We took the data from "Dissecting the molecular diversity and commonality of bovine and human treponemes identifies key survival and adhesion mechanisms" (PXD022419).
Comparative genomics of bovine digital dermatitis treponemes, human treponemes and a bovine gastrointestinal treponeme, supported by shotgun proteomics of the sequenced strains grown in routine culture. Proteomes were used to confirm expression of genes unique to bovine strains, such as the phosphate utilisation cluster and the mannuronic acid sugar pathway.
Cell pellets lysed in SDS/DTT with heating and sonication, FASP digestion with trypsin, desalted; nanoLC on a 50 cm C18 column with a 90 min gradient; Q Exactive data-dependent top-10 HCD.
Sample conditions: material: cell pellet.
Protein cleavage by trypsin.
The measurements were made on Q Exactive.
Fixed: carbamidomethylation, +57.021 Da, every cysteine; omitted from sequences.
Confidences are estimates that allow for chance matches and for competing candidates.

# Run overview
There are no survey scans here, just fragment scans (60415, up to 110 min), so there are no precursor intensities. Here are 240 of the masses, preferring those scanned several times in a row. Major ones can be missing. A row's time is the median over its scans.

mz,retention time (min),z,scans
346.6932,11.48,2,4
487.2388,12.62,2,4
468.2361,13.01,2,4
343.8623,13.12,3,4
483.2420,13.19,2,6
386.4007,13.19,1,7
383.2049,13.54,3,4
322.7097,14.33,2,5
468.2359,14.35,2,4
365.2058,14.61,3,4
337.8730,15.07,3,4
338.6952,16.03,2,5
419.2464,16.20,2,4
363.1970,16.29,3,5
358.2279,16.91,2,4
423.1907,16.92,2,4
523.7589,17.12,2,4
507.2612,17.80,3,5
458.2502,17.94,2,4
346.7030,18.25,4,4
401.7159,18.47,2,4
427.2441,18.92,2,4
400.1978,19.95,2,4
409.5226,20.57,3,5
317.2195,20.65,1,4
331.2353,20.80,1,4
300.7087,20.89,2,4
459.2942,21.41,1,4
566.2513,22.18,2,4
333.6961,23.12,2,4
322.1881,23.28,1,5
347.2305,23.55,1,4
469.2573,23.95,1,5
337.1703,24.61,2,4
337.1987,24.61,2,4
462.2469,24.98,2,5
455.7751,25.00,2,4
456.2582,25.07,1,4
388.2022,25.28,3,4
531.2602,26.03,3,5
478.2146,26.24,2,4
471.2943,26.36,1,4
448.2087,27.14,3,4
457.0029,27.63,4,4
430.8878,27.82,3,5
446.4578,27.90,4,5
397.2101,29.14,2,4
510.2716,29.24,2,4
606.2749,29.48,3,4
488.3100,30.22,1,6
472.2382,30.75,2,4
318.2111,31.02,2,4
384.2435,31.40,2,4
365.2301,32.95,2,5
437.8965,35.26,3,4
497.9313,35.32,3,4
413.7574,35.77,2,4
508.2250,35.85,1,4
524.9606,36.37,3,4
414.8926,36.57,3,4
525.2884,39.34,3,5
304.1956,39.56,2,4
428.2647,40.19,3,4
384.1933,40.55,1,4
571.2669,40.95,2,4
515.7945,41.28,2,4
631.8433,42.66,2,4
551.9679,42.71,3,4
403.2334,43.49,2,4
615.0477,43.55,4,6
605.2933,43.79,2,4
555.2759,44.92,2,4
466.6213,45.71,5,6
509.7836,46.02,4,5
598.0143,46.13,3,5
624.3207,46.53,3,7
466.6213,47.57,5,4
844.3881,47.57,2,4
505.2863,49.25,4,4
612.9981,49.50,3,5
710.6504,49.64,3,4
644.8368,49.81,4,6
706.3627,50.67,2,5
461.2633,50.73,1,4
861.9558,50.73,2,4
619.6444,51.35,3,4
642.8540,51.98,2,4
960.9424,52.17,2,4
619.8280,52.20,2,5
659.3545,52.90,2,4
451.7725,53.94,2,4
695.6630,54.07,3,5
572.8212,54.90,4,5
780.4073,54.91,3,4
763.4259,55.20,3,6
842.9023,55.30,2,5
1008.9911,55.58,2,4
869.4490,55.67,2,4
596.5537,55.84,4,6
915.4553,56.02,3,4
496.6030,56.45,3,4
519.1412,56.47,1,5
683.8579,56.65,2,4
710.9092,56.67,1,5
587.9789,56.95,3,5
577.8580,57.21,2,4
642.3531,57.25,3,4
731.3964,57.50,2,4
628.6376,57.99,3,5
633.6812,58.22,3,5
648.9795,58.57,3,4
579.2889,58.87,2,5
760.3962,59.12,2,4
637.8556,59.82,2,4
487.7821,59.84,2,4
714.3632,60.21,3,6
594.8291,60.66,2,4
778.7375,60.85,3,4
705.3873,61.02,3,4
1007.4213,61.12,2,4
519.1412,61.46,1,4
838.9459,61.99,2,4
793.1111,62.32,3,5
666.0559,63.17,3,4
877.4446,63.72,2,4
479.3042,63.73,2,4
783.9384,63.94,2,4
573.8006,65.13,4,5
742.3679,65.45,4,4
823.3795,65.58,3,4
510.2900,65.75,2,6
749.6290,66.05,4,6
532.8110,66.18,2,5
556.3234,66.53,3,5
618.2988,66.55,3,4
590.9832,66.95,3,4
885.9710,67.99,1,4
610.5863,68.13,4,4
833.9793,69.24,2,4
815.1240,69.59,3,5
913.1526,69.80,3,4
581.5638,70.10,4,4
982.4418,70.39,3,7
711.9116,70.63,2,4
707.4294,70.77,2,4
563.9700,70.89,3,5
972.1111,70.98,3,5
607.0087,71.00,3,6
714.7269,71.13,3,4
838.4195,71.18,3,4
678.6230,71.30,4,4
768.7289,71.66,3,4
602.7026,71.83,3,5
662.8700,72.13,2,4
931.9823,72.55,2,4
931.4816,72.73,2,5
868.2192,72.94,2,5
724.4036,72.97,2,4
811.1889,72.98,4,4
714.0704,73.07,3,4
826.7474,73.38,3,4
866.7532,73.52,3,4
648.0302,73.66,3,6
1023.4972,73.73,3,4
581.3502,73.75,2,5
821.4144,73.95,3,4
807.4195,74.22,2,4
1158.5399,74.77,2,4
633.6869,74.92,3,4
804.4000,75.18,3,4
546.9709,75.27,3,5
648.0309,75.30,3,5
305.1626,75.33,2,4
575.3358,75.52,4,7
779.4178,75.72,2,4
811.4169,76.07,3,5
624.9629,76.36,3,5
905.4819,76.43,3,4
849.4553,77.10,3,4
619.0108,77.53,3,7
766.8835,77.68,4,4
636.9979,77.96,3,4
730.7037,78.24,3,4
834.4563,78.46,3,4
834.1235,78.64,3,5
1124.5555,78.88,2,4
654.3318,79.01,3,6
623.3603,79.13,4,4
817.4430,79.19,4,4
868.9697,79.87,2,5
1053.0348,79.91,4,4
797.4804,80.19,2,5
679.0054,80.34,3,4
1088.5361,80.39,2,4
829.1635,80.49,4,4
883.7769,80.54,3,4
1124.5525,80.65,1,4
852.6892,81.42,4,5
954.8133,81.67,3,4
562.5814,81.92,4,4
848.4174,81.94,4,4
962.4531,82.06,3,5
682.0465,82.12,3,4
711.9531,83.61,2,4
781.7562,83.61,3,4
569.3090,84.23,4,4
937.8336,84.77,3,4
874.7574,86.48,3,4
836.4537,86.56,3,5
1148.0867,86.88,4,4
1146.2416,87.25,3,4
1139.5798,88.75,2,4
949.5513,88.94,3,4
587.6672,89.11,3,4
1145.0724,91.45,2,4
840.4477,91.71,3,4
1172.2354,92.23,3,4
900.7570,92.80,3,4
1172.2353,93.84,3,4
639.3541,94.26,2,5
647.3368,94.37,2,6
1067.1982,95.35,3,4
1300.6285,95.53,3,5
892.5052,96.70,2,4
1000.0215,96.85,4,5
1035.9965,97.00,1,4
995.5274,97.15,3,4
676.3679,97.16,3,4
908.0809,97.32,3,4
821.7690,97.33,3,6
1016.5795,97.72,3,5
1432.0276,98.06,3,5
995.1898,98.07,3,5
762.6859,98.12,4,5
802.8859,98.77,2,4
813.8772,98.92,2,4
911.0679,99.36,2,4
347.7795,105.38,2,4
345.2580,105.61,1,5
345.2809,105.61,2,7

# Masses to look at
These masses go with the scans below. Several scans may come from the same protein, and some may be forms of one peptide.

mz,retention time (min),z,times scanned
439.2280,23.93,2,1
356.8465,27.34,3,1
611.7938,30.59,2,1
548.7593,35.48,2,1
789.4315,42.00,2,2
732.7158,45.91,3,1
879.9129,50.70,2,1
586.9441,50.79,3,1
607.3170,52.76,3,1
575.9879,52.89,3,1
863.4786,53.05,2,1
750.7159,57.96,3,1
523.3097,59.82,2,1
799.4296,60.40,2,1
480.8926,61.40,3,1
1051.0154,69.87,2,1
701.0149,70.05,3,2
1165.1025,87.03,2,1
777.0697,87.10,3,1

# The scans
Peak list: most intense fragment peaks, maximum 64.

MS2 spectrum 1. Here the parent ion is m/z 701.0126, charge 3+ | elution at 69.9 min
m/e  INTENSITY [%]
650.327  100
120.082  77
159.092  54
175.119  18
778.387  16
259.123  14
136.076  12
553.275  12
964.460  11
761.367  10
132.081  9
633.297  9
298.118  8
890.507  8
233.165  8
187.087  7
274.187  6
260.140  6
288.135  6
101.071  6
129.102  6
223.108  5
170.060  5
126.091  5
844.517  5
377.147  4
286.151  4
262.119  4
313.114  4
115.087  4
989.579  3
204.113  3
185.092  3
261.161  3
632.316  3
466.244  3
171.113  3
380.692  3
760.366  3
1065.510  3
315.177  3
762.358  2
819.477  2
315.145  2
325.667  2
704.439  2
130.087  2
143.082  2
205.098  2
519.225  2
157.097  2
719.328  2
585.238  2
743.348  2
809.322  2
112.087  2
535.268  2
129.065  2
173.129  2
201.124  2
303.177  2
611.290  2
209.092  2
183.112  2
Ions assigned:
ion	m/z
imm Q	101.071
imm R-NH3	112.087
a2	115.087
imm F	120.082
imm Y	136.076
b2	143.082
int(PS-CO)	157.097
imm W	159.092
int(LG)	171.113
int(TV-CO)	173.129
y1	175.119
int(TV-H2O)	183.112
int(PS)	185.092
int(TV)	201.124
int(GF)	205.098
int(TW-CO)	260.140
int(FN)	262.119
y2-NH3	286.151
int(TW)	288.135
y2	303.177
int(WQ)	315.145
y5++	325.667
int(FND)	377.147
y6-H2O++	380.692
y3	466.244
b5	519.225
y4-H2O	535.268
y4	553.275
y5-H2O	632.316
y5-NH3	633.297
y5	650.327
b7	719.328
y6-H2O	760.366
y6-NH3	761.367
y6	778.387
y7	964.460
y8	1065.510
Best hit: AAFNDTVLGFTWQPSYQR
Confidence: 99%
Protein: Uncharacterized protein (FUT82_14460, A0A0B7GZG6, Treponema phagedenis)

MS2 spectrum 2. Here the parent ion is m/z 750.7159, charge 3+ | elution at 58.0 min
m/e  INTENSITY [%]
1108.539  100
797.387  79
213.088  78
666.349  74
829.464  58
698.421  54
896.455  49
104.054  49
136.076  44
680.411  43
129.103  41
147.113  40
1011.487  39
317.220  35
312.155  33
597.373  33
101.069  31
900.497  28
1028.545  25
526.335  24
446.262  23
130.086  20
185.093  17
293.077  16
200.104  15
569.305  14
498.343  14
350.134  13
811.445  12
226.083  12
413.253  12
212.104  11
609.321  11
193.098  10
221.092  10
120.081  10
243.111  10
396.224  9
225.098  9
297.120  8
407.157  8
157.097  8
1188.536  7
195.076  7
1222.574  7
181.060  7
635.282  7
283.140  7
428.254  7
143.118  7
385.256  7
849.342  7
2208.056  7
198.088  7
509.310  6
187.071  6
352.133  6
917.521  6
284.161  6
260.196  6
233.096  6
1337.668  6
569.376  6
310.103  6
Ions assigned:
ion	m/z
imm M	104.054
y1-H2O	129.103
y1-NH3	130.086
imm Y	136.076
y1	147.113
int(PD-CO)	185.093
int(EG)	187.071
int(GY-CO)	193.098
int(AQ)	200.104
int(NP)	212.104
int(PD)	213.088
int(GY)	221.092
int(TM)	233.096
int(QN)	243.111
y2	260.196
b3-NH3	283.140
int(PDV)	312.155
y3	317.220
int(GYE)	350.134
int(MGY)	352.133
a4	385.256
b4-NH3	396.224
int(GYEG)	407.157
b4	413.253
y4-H2O	428.254
y4	446.262
a5	498.343
b5-NH3	509.310
b5	526.335
a6	569.376
b6	597.373
y5	609.321
y6	666.349
b7-H2O	680.411
b7	698.421
y7	797.387
b8-H2O	811.445
b8	829.464
y8	896.455
b9	900.497
y9	1011.487
b10	1028.545
y10	1108.539
y11	1222.574
b13-NH3	1337.668
Best hit: KGNLLATMAQNPDVMGYEGIK
Confidence: 99%
Protein: Substrate-binding domain-containing protein (FUT82_05760, A0A0B7GZW5, Treponema phagedenis)

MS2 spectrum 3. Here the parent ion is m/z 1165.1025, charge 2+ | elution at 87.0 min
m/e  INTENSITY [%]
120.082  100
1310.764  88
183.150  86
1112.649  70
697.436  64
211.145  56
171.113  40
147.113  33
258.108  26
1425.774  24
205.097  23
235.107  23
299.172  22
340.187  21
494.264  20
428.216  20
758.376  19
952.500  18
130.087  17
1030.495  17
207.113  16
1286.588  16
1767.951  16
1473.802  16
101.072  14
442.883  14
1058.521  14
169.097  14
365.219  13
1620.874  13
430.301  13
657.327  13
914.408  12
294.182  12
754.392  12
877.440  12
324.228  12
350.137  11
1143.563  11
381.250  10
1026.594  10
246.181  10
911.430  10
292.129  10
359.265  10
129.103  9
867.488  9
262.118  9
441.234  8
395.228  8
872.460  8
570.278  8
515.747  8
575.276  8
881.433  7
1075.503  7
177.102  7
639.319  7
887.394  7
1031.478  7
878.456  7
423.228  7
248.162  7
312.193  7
Ions assigned:
ion	m/z
imm F	120.082
a2	177.102
b2	205.097
y7	697.436
y10	1026.594
y14	1473.802
y15	1620.874
y16	1767.951
Best hit: FGEEVFFAVNYITDPVVIGGR
Confidence: 90%
Protein: Uncharacterized protein (FUT82_14460, A0A0B7GZG6, Treponema phagedenis)

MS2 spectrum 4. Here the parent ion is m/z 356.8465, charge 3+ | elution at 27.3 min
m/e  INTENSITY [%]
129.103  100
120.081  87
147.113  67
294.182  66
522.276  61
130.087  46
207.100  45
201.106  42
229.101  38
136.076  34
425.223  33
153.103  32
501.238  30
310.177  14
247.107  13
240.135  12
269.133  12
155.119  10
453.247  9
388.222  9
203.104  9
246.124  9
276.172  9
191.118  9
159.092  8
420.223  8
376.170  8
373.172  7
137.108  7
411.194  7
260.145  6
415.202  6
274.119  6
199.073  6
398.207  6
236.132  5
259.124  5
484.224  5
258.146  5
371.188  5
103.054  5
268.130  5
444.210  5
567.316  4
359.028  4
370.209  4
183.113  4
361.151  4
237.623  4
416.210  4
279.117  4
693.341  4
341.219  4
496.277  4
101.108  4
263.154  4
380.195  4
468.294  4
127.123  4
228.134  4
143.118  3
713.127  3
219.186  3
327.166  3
Ions assigned:
ion	m/z
imm K	101.108
imm F	120.081
y1-H2O	129.103
y1-NH3	130.087
y1	147.113
b2	260.145
y2-H2O	276.172
y2	294.182
int(PMF)	376.170
y3	425.223
y4	522.276
Best hit: MKESAPMFK
Confidence: 99%
Protein: Uncharacterized protein (FUT82_14460, A0A0B7GZG6, Treponema phagedenis)

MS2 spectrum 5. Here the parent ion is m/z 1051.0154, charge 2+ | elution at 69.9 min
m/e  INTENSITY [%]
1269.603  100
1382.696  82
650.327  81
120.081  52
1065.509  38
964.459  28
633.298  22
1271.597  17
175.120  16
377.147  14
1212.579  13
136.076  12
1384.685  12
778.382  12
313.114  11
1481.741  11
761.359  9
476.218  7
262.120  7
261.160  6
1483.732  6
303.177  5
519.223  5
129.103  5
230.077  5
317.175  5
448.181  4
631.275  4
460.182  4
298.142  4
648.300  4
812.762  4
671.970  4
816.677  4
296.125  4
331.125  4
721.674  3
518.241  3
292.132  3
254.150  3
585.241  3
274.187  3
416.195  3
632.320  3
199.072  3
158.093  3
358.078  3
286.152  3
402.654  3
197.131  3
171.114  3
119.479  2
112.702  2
Same neutral mass as scan 1, at another charge and at about the same time. Recurring here: that scan's b5, y1, y2, y5, y6, y7 and y8.
Ions assigned:
ion	m/z
imm F	120.081
imm Y	136.076
y1-NH3	158.093
int(LG)	171.114
y1	175.120
int(ND)	230.077
int(FN)	262.120
y2-NH3	286.152
y2	303.177
int(NDT-H2O)	313.114
int(NDT)	331.125
int(FND)	377.147
int(TWQ)	416.195
int(AFND)	448.181
b5	519.223
y5-H2O	632.320
y5-NH3	633.298
y5	650.327
y6-NH3	761.359
y6	778.382
y7	964.459
y8	1065.509
y9	1212.579
y10	1269.603
y11	1382.696
y12	1481.741
Best hit: AAFNDTVLGFTWQPSYQR
Confidence: 99%
Protein: Uncharacterized protein (FUT82_14460, A0A0B7GZG6, Treponema phagedenis)

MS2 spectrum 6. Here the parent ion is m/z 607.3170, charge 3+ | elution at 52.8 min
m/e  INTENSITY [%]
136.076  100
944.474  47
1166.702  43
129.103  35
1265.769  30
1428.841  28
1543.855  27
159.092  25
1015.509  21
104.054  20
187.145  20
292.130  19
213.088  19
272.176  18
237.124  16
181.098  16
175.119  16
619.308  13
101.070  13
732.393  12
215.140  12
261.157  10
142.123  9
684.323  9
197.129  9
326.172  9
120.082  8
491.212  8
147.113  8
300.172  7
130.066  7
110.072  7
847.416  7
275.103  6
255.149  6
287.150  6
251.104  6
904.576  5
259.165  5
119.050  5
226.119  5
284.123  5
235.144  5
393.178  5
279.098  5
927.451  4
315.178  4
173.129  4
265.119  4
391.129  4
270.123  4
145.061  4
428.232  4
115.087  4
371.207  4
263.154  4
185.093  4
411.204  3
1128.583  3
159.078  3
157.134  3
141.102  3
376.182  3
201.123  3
Ions assigned:
ion	m/z
imm Q	101.070
y1-H2O	129.103
imm Y	136.076
y1	147.113
imm W	159.092
a2	187.145
b2-H2O	197.129
b2	215.140
y2	261.157
int(APD)	284.123
int(PDI)	326.172
int(WLA)	371.207
y3	376.182
int(TYQ)	393.178
int(QWL)	428.232
y4	491.212
y5	619.308
int(PDIKDD)	684.323
y6	732.393
y7	847.416
y8-NH3	927.451
y8	944.474
y9	1015.509
y10	1128.583
Best hit: ITYQWLAPDIKDDNK
Confidence: 99%
Protein: Substrate-binding domain-containing protein (FUT82_05760, A0A0B7GZW5, Treponema phagedenis)
Likely co-fragmented peptide: SGMDYVSASPLRVPIAR (3+), giving b2 145.061, y1 175.119, b4 391.129, y11 1166.702, y12 1265.769, y13 1428.841, y14 1543.855

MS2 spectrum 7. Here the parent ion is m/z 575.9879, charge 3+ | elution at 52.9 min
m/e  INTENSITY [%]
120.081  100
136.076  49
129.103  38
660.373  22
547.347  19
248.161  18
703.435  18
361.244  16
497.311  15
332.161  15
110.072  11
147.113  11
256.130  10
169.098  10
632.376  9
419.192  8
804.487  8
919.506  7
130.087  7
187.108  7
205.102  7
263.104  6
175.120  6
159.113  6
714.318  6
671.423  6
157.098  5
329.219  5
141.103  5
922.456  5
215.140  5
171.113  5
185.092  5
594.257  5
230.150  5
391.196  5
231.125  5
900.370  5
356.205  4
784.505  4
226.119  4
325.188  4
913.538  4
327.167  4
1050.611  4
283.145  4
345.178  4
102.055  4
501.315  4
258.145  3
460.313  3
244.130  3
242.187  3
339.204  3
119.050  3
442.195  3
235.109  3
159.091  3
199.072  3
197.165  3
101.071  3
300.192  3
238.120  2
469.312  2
Ions assigned:
ion	m/z
imm F	120.081
y1-H2O	129.103
y1-NH3	130.087
imm Y	136.076
int(PA-CO)	141.103
y1	147.113
int(GV)	157.098
int(VS-CO)	159.113
int(PA)	169.098
int(SP)	185.092
int(VS)	187.108
int(LT)	215.140
int(GVS-H2O)	226.119
y2-H2O	230.150
int(AY)	235.109
int(SPA-H2O)	238.120
b2	242.187
int(GVS)	244.130
y2	248.161
int(SPA)	256.130
int(TGV)	258.145
int(FD)	263.104
int(SVL)	300.192
b3	329.219
int(PAY)	332.161
int(TGVS)	345.178
y3	361.244
int(SPAY)	419.192
y4	460.313
a5	469.312
b5	497.311
y5	547.347
int(PAYFD)	594.257
a6	632.376
b6	660.373
y7	703.435
y8	804.487
y9	919.506
Best hit: KISPAYFDTGVSVLTK
Confidence: 99%
Protein: Substrate-binding domain-containing protein (FUT82_05760, A0A0B7GZW5, Treponema phagedenis)
Likely co-fragmented peptide: RAQQDDADILKHELGINLVR (4+), giving y1 175.120, b3 356.205, y4 501.315, y6 671.423, b6 714.318, y7 784.505, y9 1050.611

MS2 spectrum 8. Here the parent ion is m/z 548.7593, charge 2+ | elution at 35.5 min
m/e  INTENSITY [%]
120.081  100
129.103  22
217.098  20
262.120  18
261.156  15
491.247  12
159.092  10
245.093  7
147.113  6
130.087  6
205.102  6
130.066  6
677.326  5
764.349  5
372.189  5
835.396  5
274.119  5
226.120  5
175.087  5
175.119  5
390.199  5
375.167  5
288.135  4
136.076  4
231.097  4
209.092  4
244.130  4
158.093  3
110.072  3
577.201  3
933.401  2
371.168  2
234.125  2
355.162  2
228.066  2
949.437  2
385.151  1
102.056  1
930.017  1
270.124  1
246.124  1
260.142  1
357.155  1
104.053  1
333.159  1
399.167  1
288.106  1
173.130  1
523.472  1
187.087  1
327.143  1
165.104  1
Ions assigned:
ion	m/z
imm E	102.056
imm F	120.081
y1-H2O	129.103
y1-NH3	130.087
y1	147.113
imm W	159.092
int(TE)	231.097
a2	234.125
y2-NH3	244.130
b2-NH3	245.093
y4++	246.124
int(WT-CO)	260.142
y2	261.156
b2	262.120
int(WT-H2O)	270.124
int(SW)	274.119
int(WT)	288.135
b3	333.159
int(SWT-H2O)	357.155
y3-H2O	372.189
int(SWT)	375.167
y3	390.199
y4	491.247
y5	677.326
y7	835.396
y8	949.437
Best hit: FNASWTENK
Confidence: 99%
Protein: Uncharacterized protein (FUT82_14460, A0A0B7GZG6, Treponema phagedenis)

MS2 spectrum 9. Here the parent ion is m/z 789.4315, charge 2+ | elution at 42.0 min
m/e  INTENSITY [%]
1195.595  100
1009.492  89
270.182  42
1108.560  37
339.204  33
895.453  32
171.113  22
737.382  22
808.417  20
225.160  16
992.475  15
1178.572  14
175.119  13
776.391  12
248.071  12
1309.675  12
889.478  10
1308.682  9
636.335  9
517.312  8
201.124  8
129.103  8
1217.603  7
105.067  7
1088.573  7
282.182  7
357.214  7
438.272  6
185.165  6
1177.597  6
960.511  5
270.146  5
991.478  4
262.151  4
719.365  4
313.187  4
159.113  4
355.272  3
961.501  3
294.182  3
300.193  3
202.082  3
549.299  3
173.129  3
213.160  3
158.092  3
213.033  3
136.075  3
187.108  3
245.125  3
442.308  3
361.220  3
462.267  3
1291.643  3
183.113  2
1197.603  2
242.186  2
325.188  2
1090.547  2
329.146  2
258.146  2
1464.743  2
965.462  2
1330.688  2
Ions assigned:
ion	m/z
y1-NH3	158.092
int(SV-CO)	159.113
b2	171.113
int(IS-CO)	173.129
y1	175.119
int(IS-H2O)	183.113
int(VI-CO)	185.165
int(SV)	187.108
int(IS)	201.124
int(NS)	202.082
int(VI)	213.160
a3	242.186
y2-NH3	245.125
y2	262.151
b3	270.182
int(VIS-H2O)	282.182
int(VIS)	300.193
int(GVIS)	357.214
y3	361.220
y4	462.267
y5	549.299
y6	636.335
y7-H2O	719.365
y7	737.382
y8	808.417
y9	895.453
y10-H2O	991.478
y10-NH3	992.475
y10	1009.492
y11-H2O	1090.547
y11	1108.560
y12-NH3	1178.572
y12	1195.595
y13-NH3	1291.643
y13	1308.682
y13 iso1	1309.675
Best hit: IGVISVNSATSSTVSR
Confidence: 99%
Protein: Substrate-binding domain-containing protein (FUT82_05760, A0A0B7GZW5, Treponema phagedenis)
Likely co-fragmented peptide: SCIEGAALGSDTQLR (2+), giving b2 248.071, y4 517.312, y7 776.391, y8 889.478, y9 960.511, y11 1088.573

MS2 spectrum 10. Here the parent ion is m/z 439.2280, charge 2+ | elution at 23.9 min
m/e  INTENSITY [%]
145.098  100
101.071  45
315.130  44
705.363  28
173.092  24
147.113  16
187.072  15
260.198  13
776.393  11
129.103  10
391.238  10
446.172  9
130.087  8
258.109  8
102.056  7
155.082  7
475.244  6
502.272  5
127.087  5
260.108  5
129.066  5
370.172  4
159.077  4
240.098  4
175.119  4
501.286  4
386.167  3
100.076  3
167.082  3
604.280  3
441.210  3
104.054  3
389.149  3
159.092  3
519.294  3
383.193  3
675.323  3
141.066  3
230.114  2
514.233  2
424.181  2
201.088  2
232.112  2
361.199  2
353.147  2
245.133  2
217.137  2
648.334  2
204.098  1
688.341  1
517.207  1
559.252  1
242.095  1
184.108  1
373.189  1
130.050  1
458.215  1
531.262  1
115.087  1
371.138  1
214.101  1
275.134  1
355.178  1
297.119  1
Ions assigned:
ion	m/z
imm Q	101.071
imm E	102.056
imm M	104.054
int(AG)	129.066
y1-H2O	129.103
y1-NH3	130.087
a2	145.098
y1	147.113
b2-H2O	155.082
int(GE-CO)	159.077
b2	173.092
int(GE)	187.072
int(ML-CO)	217.137
b3	230.114
int(QM-CO)	232.112
int(EQ-H2O)	240.098
int(ML)	245.133
int(EQ)	258.109
int(QM)	260.108
y2	260.198
int(GEQ-H2O)	297.119
int(GEQ)	315.130
int(EQM-H2O)	371.138
int(QML)	373.189
int(AGEQ)	386.167
int(EQM)	389.149
y3	391.238
int(GEQM)	446.172
y4-H2O	501.286
y4-NH3	502.272
y4	519.294
y5	648.334
y6-NH3	688.341
y6	705.363
y7	776.393
Best hit: TAGEQMLK
Confidence: 99%
Protein: Substrate-binding domain-containing protein (FUT82_05760, A0A0B7GZW5, Treponema phagedenis)

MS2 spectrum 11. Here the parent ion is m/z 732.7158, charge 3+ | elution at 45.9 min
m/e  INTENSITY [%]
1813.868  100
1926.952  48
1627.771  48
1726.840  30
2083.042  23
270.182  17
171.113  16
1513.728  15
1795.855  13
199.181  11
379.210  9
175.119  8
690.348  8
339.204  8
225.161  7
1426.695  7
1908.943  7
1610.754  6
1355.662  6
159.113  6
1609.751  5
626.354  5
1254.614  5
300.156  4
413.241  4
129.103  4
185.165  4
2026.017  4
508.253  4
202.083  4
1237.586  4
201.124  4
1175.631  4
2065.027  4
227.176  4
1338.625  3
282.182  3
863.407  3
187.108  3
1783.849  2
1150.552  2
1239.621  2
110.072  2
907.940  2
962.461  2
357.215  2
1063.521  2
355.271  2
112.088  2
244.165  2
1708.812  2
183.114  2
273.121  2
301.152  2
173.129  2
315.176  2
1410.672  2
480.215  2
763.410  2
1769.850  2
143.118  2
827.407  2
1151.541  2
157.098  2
Compared with scan 9, the neutral mass is about 618.28 Da heavier. Recurring here: that scan's b2, b3 and y1. Moved by the same mass: scan 9's y6 to 1254.614 (y11 here), y7 to 1355.662 (y12 here), y8 to 1426.695 (y13 here), y9 to 1513.728 (y14 here), y10 to 1627.771 (y15 here).
Ions assigned:
ion	m/z
imm R-NH3	112.088
int(GV-CO)	129.103
a2	143.118
int(GV)	157.098
int(SV-CO)	159.113
b2	171.113
int(IS-CO)	173.129
y1	175.119
int(IS-H2O)	183.114
int(SV)	187.108
int(IS)	201.124
int(NS)	202.083
b3	270.182
int(NSA)	273.121
int(SVN)	301.152
int(GVIS)	357.215
y3	379.210
y4	508.253
y7-NH3	863.407
y9-NH3	1063.521
y10-NH3	1150.552
y11-NH3	1237.586
y11	1254.614
y12-NH3	1338.625
y12	1355.662
y13	1426.695
y14	1513.728
y15-H2O	1609.751
y15-NH3	1610.754
y15	1627.771
y16	1726.840
y17-H2O	1795.855
y17	1813.868
y18-H2O	1908.943
y18	1926.952
y19	2026.017
y20-H2O	2065.027
y20	2083.042
Best hit: IGVISVNSATSSTVSREEGFR
Confidence: 99%
Protein: Substrate-binding domain-containing protein (FUT82_05760, A0A0B7GZW5, Treponema phagedenis)
Likely co-fragmented peptide: IIGELIHPIAM[Oxidation]DK (2+), giving b2 227.176, b4 413.241, y4 480.215, y6 690.348, y7 827.407

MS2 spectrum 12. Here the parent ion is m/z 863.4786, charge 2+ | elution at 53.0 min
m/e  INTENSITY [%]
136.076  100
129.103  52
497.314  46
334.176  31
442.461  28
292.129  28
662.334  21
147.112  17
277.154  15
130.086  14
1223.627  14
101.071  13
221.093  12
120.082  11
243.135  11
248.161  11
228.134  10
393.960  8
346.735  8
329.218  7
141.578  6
The same neutral mass as scan 7, in a different charge state and at about the same time. Recurring here: that scan's b3, b5, y1 and y2.
Ions assigned:
ion	m/z
imm F	120.082
y1-H2O	129.103
y1-NH3	130.086
imm Y	136.076
y1	147.112
y2	248.161
b3	329.218
b5	497.314
Best hit: KISPAYFDTGVSVLTK
Confidence: 90%
Protein: Substrate-binding domain-containing protein (FUT82_05760, A0A0B7GZW5, Treponema phagedenis)

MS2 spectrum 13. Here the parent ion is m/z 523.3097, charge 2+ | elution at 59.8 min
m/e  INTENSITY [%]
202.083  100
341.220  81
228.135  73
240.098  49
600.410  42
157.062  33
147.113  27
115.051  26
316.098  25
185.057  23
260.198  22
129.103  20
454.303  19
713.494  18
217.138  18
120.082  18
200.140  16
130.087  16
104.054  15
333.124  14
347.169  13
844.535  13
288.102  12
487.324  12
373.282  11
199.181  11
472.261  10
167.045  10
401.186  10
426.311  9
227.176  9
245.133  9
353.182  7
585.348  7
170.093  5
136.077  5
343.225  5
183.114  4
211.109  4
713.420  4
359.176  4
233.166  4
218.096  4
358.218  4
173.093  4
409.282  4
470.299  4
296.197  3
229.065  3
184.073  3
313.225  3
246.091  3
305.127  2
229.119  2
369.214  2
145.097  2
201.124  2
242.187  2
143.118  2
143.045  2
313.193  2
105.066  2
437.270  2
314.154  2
Ions assigned:
ion	m/z
imm M	104.054
y1-H2O	129.103
y1-NH3	130.087
y1	147.113
b2-H2O	184.073
b2-NH3	185.057
b2	202.083
y2-H2O	242.187
y2	260.198
a3	305.127
b3-NH3	316.098
b3	333.124
int(ILN)	341.220
int(MIL)	358.218
int(NMI)	359.176
y3	373.282
int(ILNL)	454.303
y4-NH3	470.299
int(NMIL)	472.261
y4	487.324
y5	600.410
y6	713.494
y7	844.535
Best hit: SNMILNLIK
Confidence: 99%
Protein: Substrate-binding domain-containing protein (FUT82_05760, A0A0B7GZW5, Treponema phagedenis)

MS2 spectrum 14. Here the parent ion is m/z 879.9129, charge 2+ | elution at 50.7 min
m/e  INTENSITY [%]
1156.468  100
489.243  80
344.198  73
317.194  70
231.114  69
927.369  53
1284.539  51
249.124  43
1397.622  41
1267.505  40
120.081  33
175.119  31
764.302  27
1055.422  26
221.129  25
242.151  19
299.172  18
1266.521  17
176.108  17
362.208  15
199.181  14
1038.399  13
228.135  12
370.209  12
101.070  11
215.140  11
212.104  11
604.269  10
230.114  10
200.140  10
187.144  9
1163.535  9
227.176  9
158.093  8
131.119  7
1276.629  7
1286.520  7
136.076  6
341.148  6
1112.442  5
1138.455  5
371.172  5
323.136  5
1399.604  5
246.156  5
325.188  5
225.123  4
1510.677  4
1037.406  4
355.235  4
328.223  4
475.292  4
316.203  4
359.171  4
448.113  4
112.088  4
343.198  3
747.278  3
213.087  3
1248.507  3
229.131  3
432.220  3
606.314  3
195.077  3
Ions assigned:
ion	m/z
imm Q	101.070
imm R-NH3	112.088
imm F	120.081
imm Y	136.076
y1-NH3	158.093
y1	175.119
int(TI-CO)	187.144
int(IL-CO)	199.181
int(QT-H2O)	212.104
int(TI)	215.140
a2	221.129
int(IL)	227.176
y2-NH3	229.131
int(QT)	230.114
b2-H2O	231.114
int(LQ)	242.151
y2	246.156
b2	249.124
y3	317.194
int(LQT-H2O)	325.188
int(TIL)	328.223
int(LQT)	343.198
b3-H2O	344.198
int(ILQ)	355.235
b3	362.208
y4	432.220
int(CDGD)	448.113
b4	475.292
y5	489.243
y6	604.269
y7-NH3	747.278
y7	764.302
y8	927.369
y9-H2O	1037.406
y9-NH3	1038.399
y9	1055.422
y10-H2O	1138.455
y10	1156.468
y11-H2O	1266.521
y11-NH3	1267.505
y11	1284.539
y12	1397.622
Best hit: FTILQTQYCDGDAAR
Confidence: 99%
Protein: Substrate-binding domain-containing protein (FUT82_05760, A0A0B7GZW5, Treponema phagedenis)

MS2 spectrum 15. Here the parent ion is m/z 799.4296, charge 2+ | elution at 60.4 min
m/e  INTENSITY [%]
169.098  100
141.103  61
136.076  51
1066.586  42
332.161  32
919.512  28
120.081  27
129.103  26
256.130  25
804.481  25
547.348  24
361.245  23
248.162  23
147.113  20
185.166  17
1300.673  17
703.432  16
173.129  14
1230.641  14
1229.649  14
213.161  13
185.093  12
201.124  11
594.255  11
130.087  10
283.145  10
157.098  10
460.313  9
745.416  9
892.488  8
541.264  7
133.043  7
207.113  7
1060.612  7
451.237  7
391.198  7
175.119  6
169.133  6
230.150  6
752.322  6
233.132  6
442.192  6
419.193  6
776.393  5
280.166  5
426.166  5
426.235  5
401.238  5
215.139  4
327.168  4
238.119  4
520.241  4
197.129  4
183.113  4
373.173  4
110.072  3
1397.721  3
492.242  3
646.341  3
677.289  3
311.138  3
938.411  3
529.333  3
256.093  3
Against scan 7, the neutral mass is about 128.10 Da lighter. Recurring here: that scan's y1, y2, y3, y4, y5, y7, y8 and y9. Shifted by that mass: scan 7's b3 to 201.124 (b2 here).
Ions assigned:
ion	m/z
imm F	120.081
y1-H2O	129.103
y1-NH3	130.087
imm Y	136.076
int(PA-CO)	141.103
y1	147.113
int(GV)	157.098
int(PA)	169.098
a2	173.129
b2-H2O	183.113
int(SP)	185.093
int(VL-CO)	185.166
int(LT-H2O)	197.129
b2	201.124
int(VL)	213.161
int(LT)	215.139
y2-H2O	230.150
int(SPA-H2O)	238.119
y2	248.162
int(SPA)	256.130
b3-H2O	280.166
int(YF-CO)	283.145
int(YF)	311.138
int(PAY)	332.161
y3	361.245
int(DTGV)	373.173
int(SVLT)	401.238
int(SPAY)	419.193
int(YFD)	426.166
y4	460.313
y5-H2O	529.333
y5	547.348
int(PAYFD)	594.255
y7	703.432
y8	804.481
y9	919.512
y10	1066.586
y11	1229.649
y12	1300.673
y13	1397.721
Best hit: ISPAYFDTGVSVLTK
Confidence: 99%
Protein: Substrate-binding domain-containing protein (FUT82_05760, A0A0B7GZW5, Treponema phagedenis)

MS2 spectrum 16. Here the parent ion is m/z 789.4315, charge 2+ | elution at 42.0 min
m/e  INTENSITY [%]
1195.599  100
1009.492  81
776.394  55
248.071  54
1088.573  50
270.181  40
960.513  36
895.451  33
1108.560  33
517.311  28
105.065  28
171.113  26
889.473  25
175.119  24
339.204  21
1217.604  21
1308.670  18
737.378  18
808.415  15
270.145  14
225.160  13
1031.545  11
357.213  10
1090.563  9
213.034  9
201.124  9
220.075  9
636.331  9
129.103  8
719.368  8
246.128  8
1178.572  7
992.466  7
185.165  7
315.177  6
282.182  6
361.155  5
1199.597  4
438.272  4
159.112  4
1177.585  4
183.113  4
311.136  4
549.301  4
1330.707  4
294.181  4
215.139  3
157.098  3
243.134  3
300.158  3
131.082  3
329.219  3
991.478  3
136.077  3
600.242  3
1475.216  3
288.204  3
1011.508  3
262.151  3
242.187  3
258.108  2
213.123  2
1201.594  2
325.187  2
The same precursor as scan 9 and at about the same time. Shared peaks include scan 9's y6, y7, y8, y9, y10, y11, y12 and y13.
Ions assigned:
ion	m/z
int(GV-CO)	129.103
int(GV)	157.098
b2	171.113
y1	175.119
int(IS-H2O)	183.113
int(IS)	201.124
a3	242.187
y2	262.151
b3	270.181
int(GVIS)	357.213
y5	549.301
y6	636.331
y7-H2O	719.368
y7	737.378
y8	808.415
y9	895.451
y10-H2O	991.478
y10-NH3	992.466
y10	1009.492
y11-H2O	1090.563
y11	1108.560
y12-H2O	1177.585
y12-NH3	1178.572
y12	1195.599
y13	1308.670
Best hit: IGVISVNSATSSTVSR
Confidence: 99%
Protein: Substrate-binding domain-containing protein (FUT82_05760, A0A0B7GZW5, Treponema phagedenis)
Likely co-fragmented peptide: SCIEGAALGSDTQLR (2+), giving b2 248.071, y2 288.204, b3 361.155, y4 517.311, y7 776.394, y8 889.473, y9 960.513, y10 1031.545, y11 1088.573

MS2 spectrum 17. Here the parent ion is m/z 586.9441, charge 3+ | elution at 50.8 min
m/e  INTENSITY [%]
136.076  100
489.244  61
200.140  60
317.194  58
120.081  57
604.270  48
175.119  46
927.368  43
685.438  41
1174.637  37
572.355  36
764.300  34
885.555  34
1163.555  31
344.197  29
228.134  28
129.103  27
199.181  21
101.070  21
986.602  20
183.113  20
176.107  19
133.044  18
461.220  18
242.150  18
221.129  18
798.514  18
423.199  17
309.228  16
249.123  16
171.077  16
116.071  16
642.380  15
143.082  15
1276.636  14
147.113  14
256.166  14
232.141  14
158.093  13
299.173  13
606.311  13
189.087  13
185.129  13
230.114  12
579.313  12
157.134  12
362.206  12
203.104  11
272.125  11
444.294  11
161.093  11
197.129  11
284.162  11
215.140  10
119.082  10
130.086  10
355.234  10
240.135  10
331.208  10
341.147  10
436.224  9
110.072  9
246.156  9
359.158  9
Same neutral mass as scan 14, at another charge and at about the same time. Recurring here: scan 14's b3, y1, y2, y3, y5, y6, y7 and y8.
Ions assigned:
ion	m/z
imm Q	101.070
imm F	120.081
imm C(cam)	133.044
imm Y	136.076
y1-NH3	158.093
y1	175.119
a2	221.129
y2	246.156
b2	249.123
y3	317.194
b3-H2O	344.197
int(ILQ)	355.234
b3	362.206
y5	489.244
y6	604.270
y7	764.300
y8	927.368
Best hit: FTILQTQYCDGDAAR
Confidence: 99%
Protein: Substrate-binding domain-containing protein (FUT82_05760, A0A0B7GZW5, Treponema phagedenis)

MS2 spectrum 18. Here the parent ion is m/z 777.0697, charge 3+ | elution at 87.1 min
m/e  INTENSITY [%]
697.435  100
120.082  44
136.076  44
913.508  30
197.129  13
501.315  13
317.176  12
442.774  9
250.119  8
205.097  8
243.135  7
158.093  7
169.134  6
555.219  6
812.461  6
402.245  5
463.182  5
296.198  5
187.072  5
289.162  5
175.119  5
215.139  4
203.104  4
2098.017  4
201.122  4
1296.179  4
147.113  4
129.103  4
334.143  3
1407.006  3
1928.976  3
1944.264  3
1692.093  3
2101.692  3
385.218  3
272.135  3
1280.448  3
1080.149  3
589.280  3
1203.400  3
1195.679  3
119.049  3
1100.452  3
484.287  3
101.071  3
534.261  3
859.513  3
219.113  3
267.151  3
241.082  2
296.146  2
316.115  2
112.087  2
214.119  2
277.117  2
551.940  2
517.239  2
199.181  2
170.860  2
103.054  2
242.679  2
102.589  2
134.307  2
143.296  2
Ions assigned:
ion	m/z
imm R-NH3	112.087
imm F	120.082
imm Y	136.076
y1-NH3	158.093
int(PV-CO)	169.134
y1	175.119
int(GE)	187.072
int(PV)	197.129
b2	205.097
int(VN)	214.119
int(IT)	215.139
int(FA)	219.113
y3-NH3	272.135
y3	289.162
int(PVV)	296.198
int(GEE)	316.115
b3	334.143
y4-NH3	385.218
y4	402.245
b4	463.182
y5-NH3	484.287
y5	501.315
y7	697.435
y8	812.461
y9	913.508
Best hit: FGEEVFFAVNYITDPVVIGGR
Confidence: 99%
Protein: Uncharacterized protein (FUT82_14460, A0A0B7GZG6, Treponema phagedenis)

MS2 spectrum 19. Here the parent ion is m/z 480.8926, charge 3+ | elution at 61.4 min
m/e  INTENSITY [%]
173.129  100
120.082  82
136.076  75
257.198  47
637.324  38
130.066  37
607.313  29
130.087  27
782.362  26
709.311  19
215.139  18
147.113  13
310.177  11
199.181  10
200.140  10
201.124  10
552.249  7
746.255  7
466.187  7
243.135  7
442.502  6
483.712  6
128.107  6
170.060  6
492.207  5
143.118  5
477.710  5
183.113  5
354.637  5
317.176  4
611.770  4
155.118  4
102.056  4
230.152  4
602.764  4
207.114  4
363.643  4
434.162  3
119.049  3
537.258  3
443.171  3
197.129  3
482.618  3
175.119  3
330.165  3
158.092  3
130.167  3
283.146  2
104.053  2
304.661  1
Ions assigned: -
Best hit: unknown

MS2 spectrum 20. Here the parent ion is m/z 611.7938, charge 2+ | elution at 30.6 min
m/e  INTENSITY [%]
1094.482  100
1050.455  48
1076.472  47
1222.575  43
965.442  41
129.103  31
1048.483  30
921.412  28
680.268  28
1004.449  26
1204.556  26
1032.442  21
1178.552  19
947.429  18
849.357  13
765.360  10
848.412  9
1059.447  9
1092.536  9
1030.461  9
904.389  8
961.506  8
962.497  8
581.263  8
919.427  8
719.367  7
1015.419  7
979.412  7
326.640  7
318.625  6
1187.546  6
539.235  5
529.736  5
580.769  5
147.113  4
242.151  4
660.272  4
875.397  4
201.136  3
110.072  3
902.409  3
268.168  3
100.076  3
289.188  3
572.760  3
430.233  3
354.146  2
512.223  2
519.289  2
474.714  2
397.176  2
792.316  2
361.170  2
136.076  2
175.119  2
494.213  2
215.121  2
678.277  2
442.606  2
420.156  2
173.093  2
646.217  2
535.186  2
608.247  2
Ions assigned: -
Best hit: no reliable match

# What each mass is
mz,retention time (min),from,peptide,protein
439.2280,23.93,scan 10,TAGEQMLK,Substrate-binding domain-containing protein (A0A0B7GZW5)
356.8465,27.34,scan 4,MKESAPMFK,Uncharacterized protein (A0A0B7GZG6)
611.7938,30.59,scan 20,unlabelled,-
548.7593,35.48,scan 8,FNASWTENK,Uncharacterized protein (A0A0B7GZG6)
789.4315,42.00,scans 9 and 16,IGVISVNSATSSTVSR,Substrate-binding domain-containing protein (A0A0B7GZW5)
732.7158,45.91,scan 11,IGVISVNSATSSTVSREEGFR,Substrate-binding domain-containing protein (A0A0B7GZW5)
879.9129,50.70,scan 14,FTILQTQYCDGDAAR,Substrate-binding domain-containing protein (A0A0B7GZW5)
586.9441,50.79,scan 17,FTILQTQYCDGDAAR,Substrate-binding domain-containing protein (A0A0B7GZW5)
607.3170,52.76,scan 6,ITYQWLAPDIKDDNK,Substrate-binding domain-containing protein (A0A0B7GZW5)
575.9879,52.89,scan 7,KISPAYFDTGVSVLTK,Substrate-binding domain-containing protein (A0A0B7GZW5)
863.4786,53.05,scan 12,KISPAYFDTGVSVLTK,Substrate-binding domain-containing protein (A0A0B7GZW5)
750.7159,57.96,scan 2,KGNLLATMAQNPDVMGYEGIK,Substrate-binding domain-containing protein (A0A0B7GZW5)
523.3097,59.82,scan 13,SNMILNLIK,Substrate-binding domain-containing protein (A0A0B7GZW5)
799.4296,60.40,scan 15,ISPAYFDTGVSVLTK,Substrate-binding domain-containing protein (A0A0B7GZW5)
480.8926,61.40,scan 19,unlabelled,-
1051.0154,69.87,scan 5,AAFNDTVLGFTWQPSYQR,Uncharacterized protein (A0A0B7GZG6)
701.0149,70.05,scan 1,AAFNDTVLGFTWQPSYQR,Uncharacterized protein (A0A0B7GZG6)
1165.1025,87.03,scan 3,FGEEVFFAVNYITDPVVIGGR,Uncharacterized protein (A0A0B7GZG6)
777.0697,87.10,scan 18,FGEEVFFAVNYITDPVVIGGR,Uncharacterized protein (A0A0B7GZG6)

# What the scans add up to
- Scans 1, 3, 4, 5, 8 and 18: 4 peptides of Uncharacterized protein (FUT82_14460, A0A0B7GZG6, Treponema phagedenis). These scans cover residues 85-93, 101-118, 149-169 and 238-246 of its 277 residues.
- Scans 2, 6, 7, 9, 10, 11, 12, 13, 14, 15, 16 and 17: 9 peptides of Substrate-binding domain-containing protein (FUT82_05760, A0A0B7GZW5, Treponema phagedenis). These scans cover residues 58-72, 137-144, 156-176, 184-198, 244-273 and 283-298 of its 301 residues.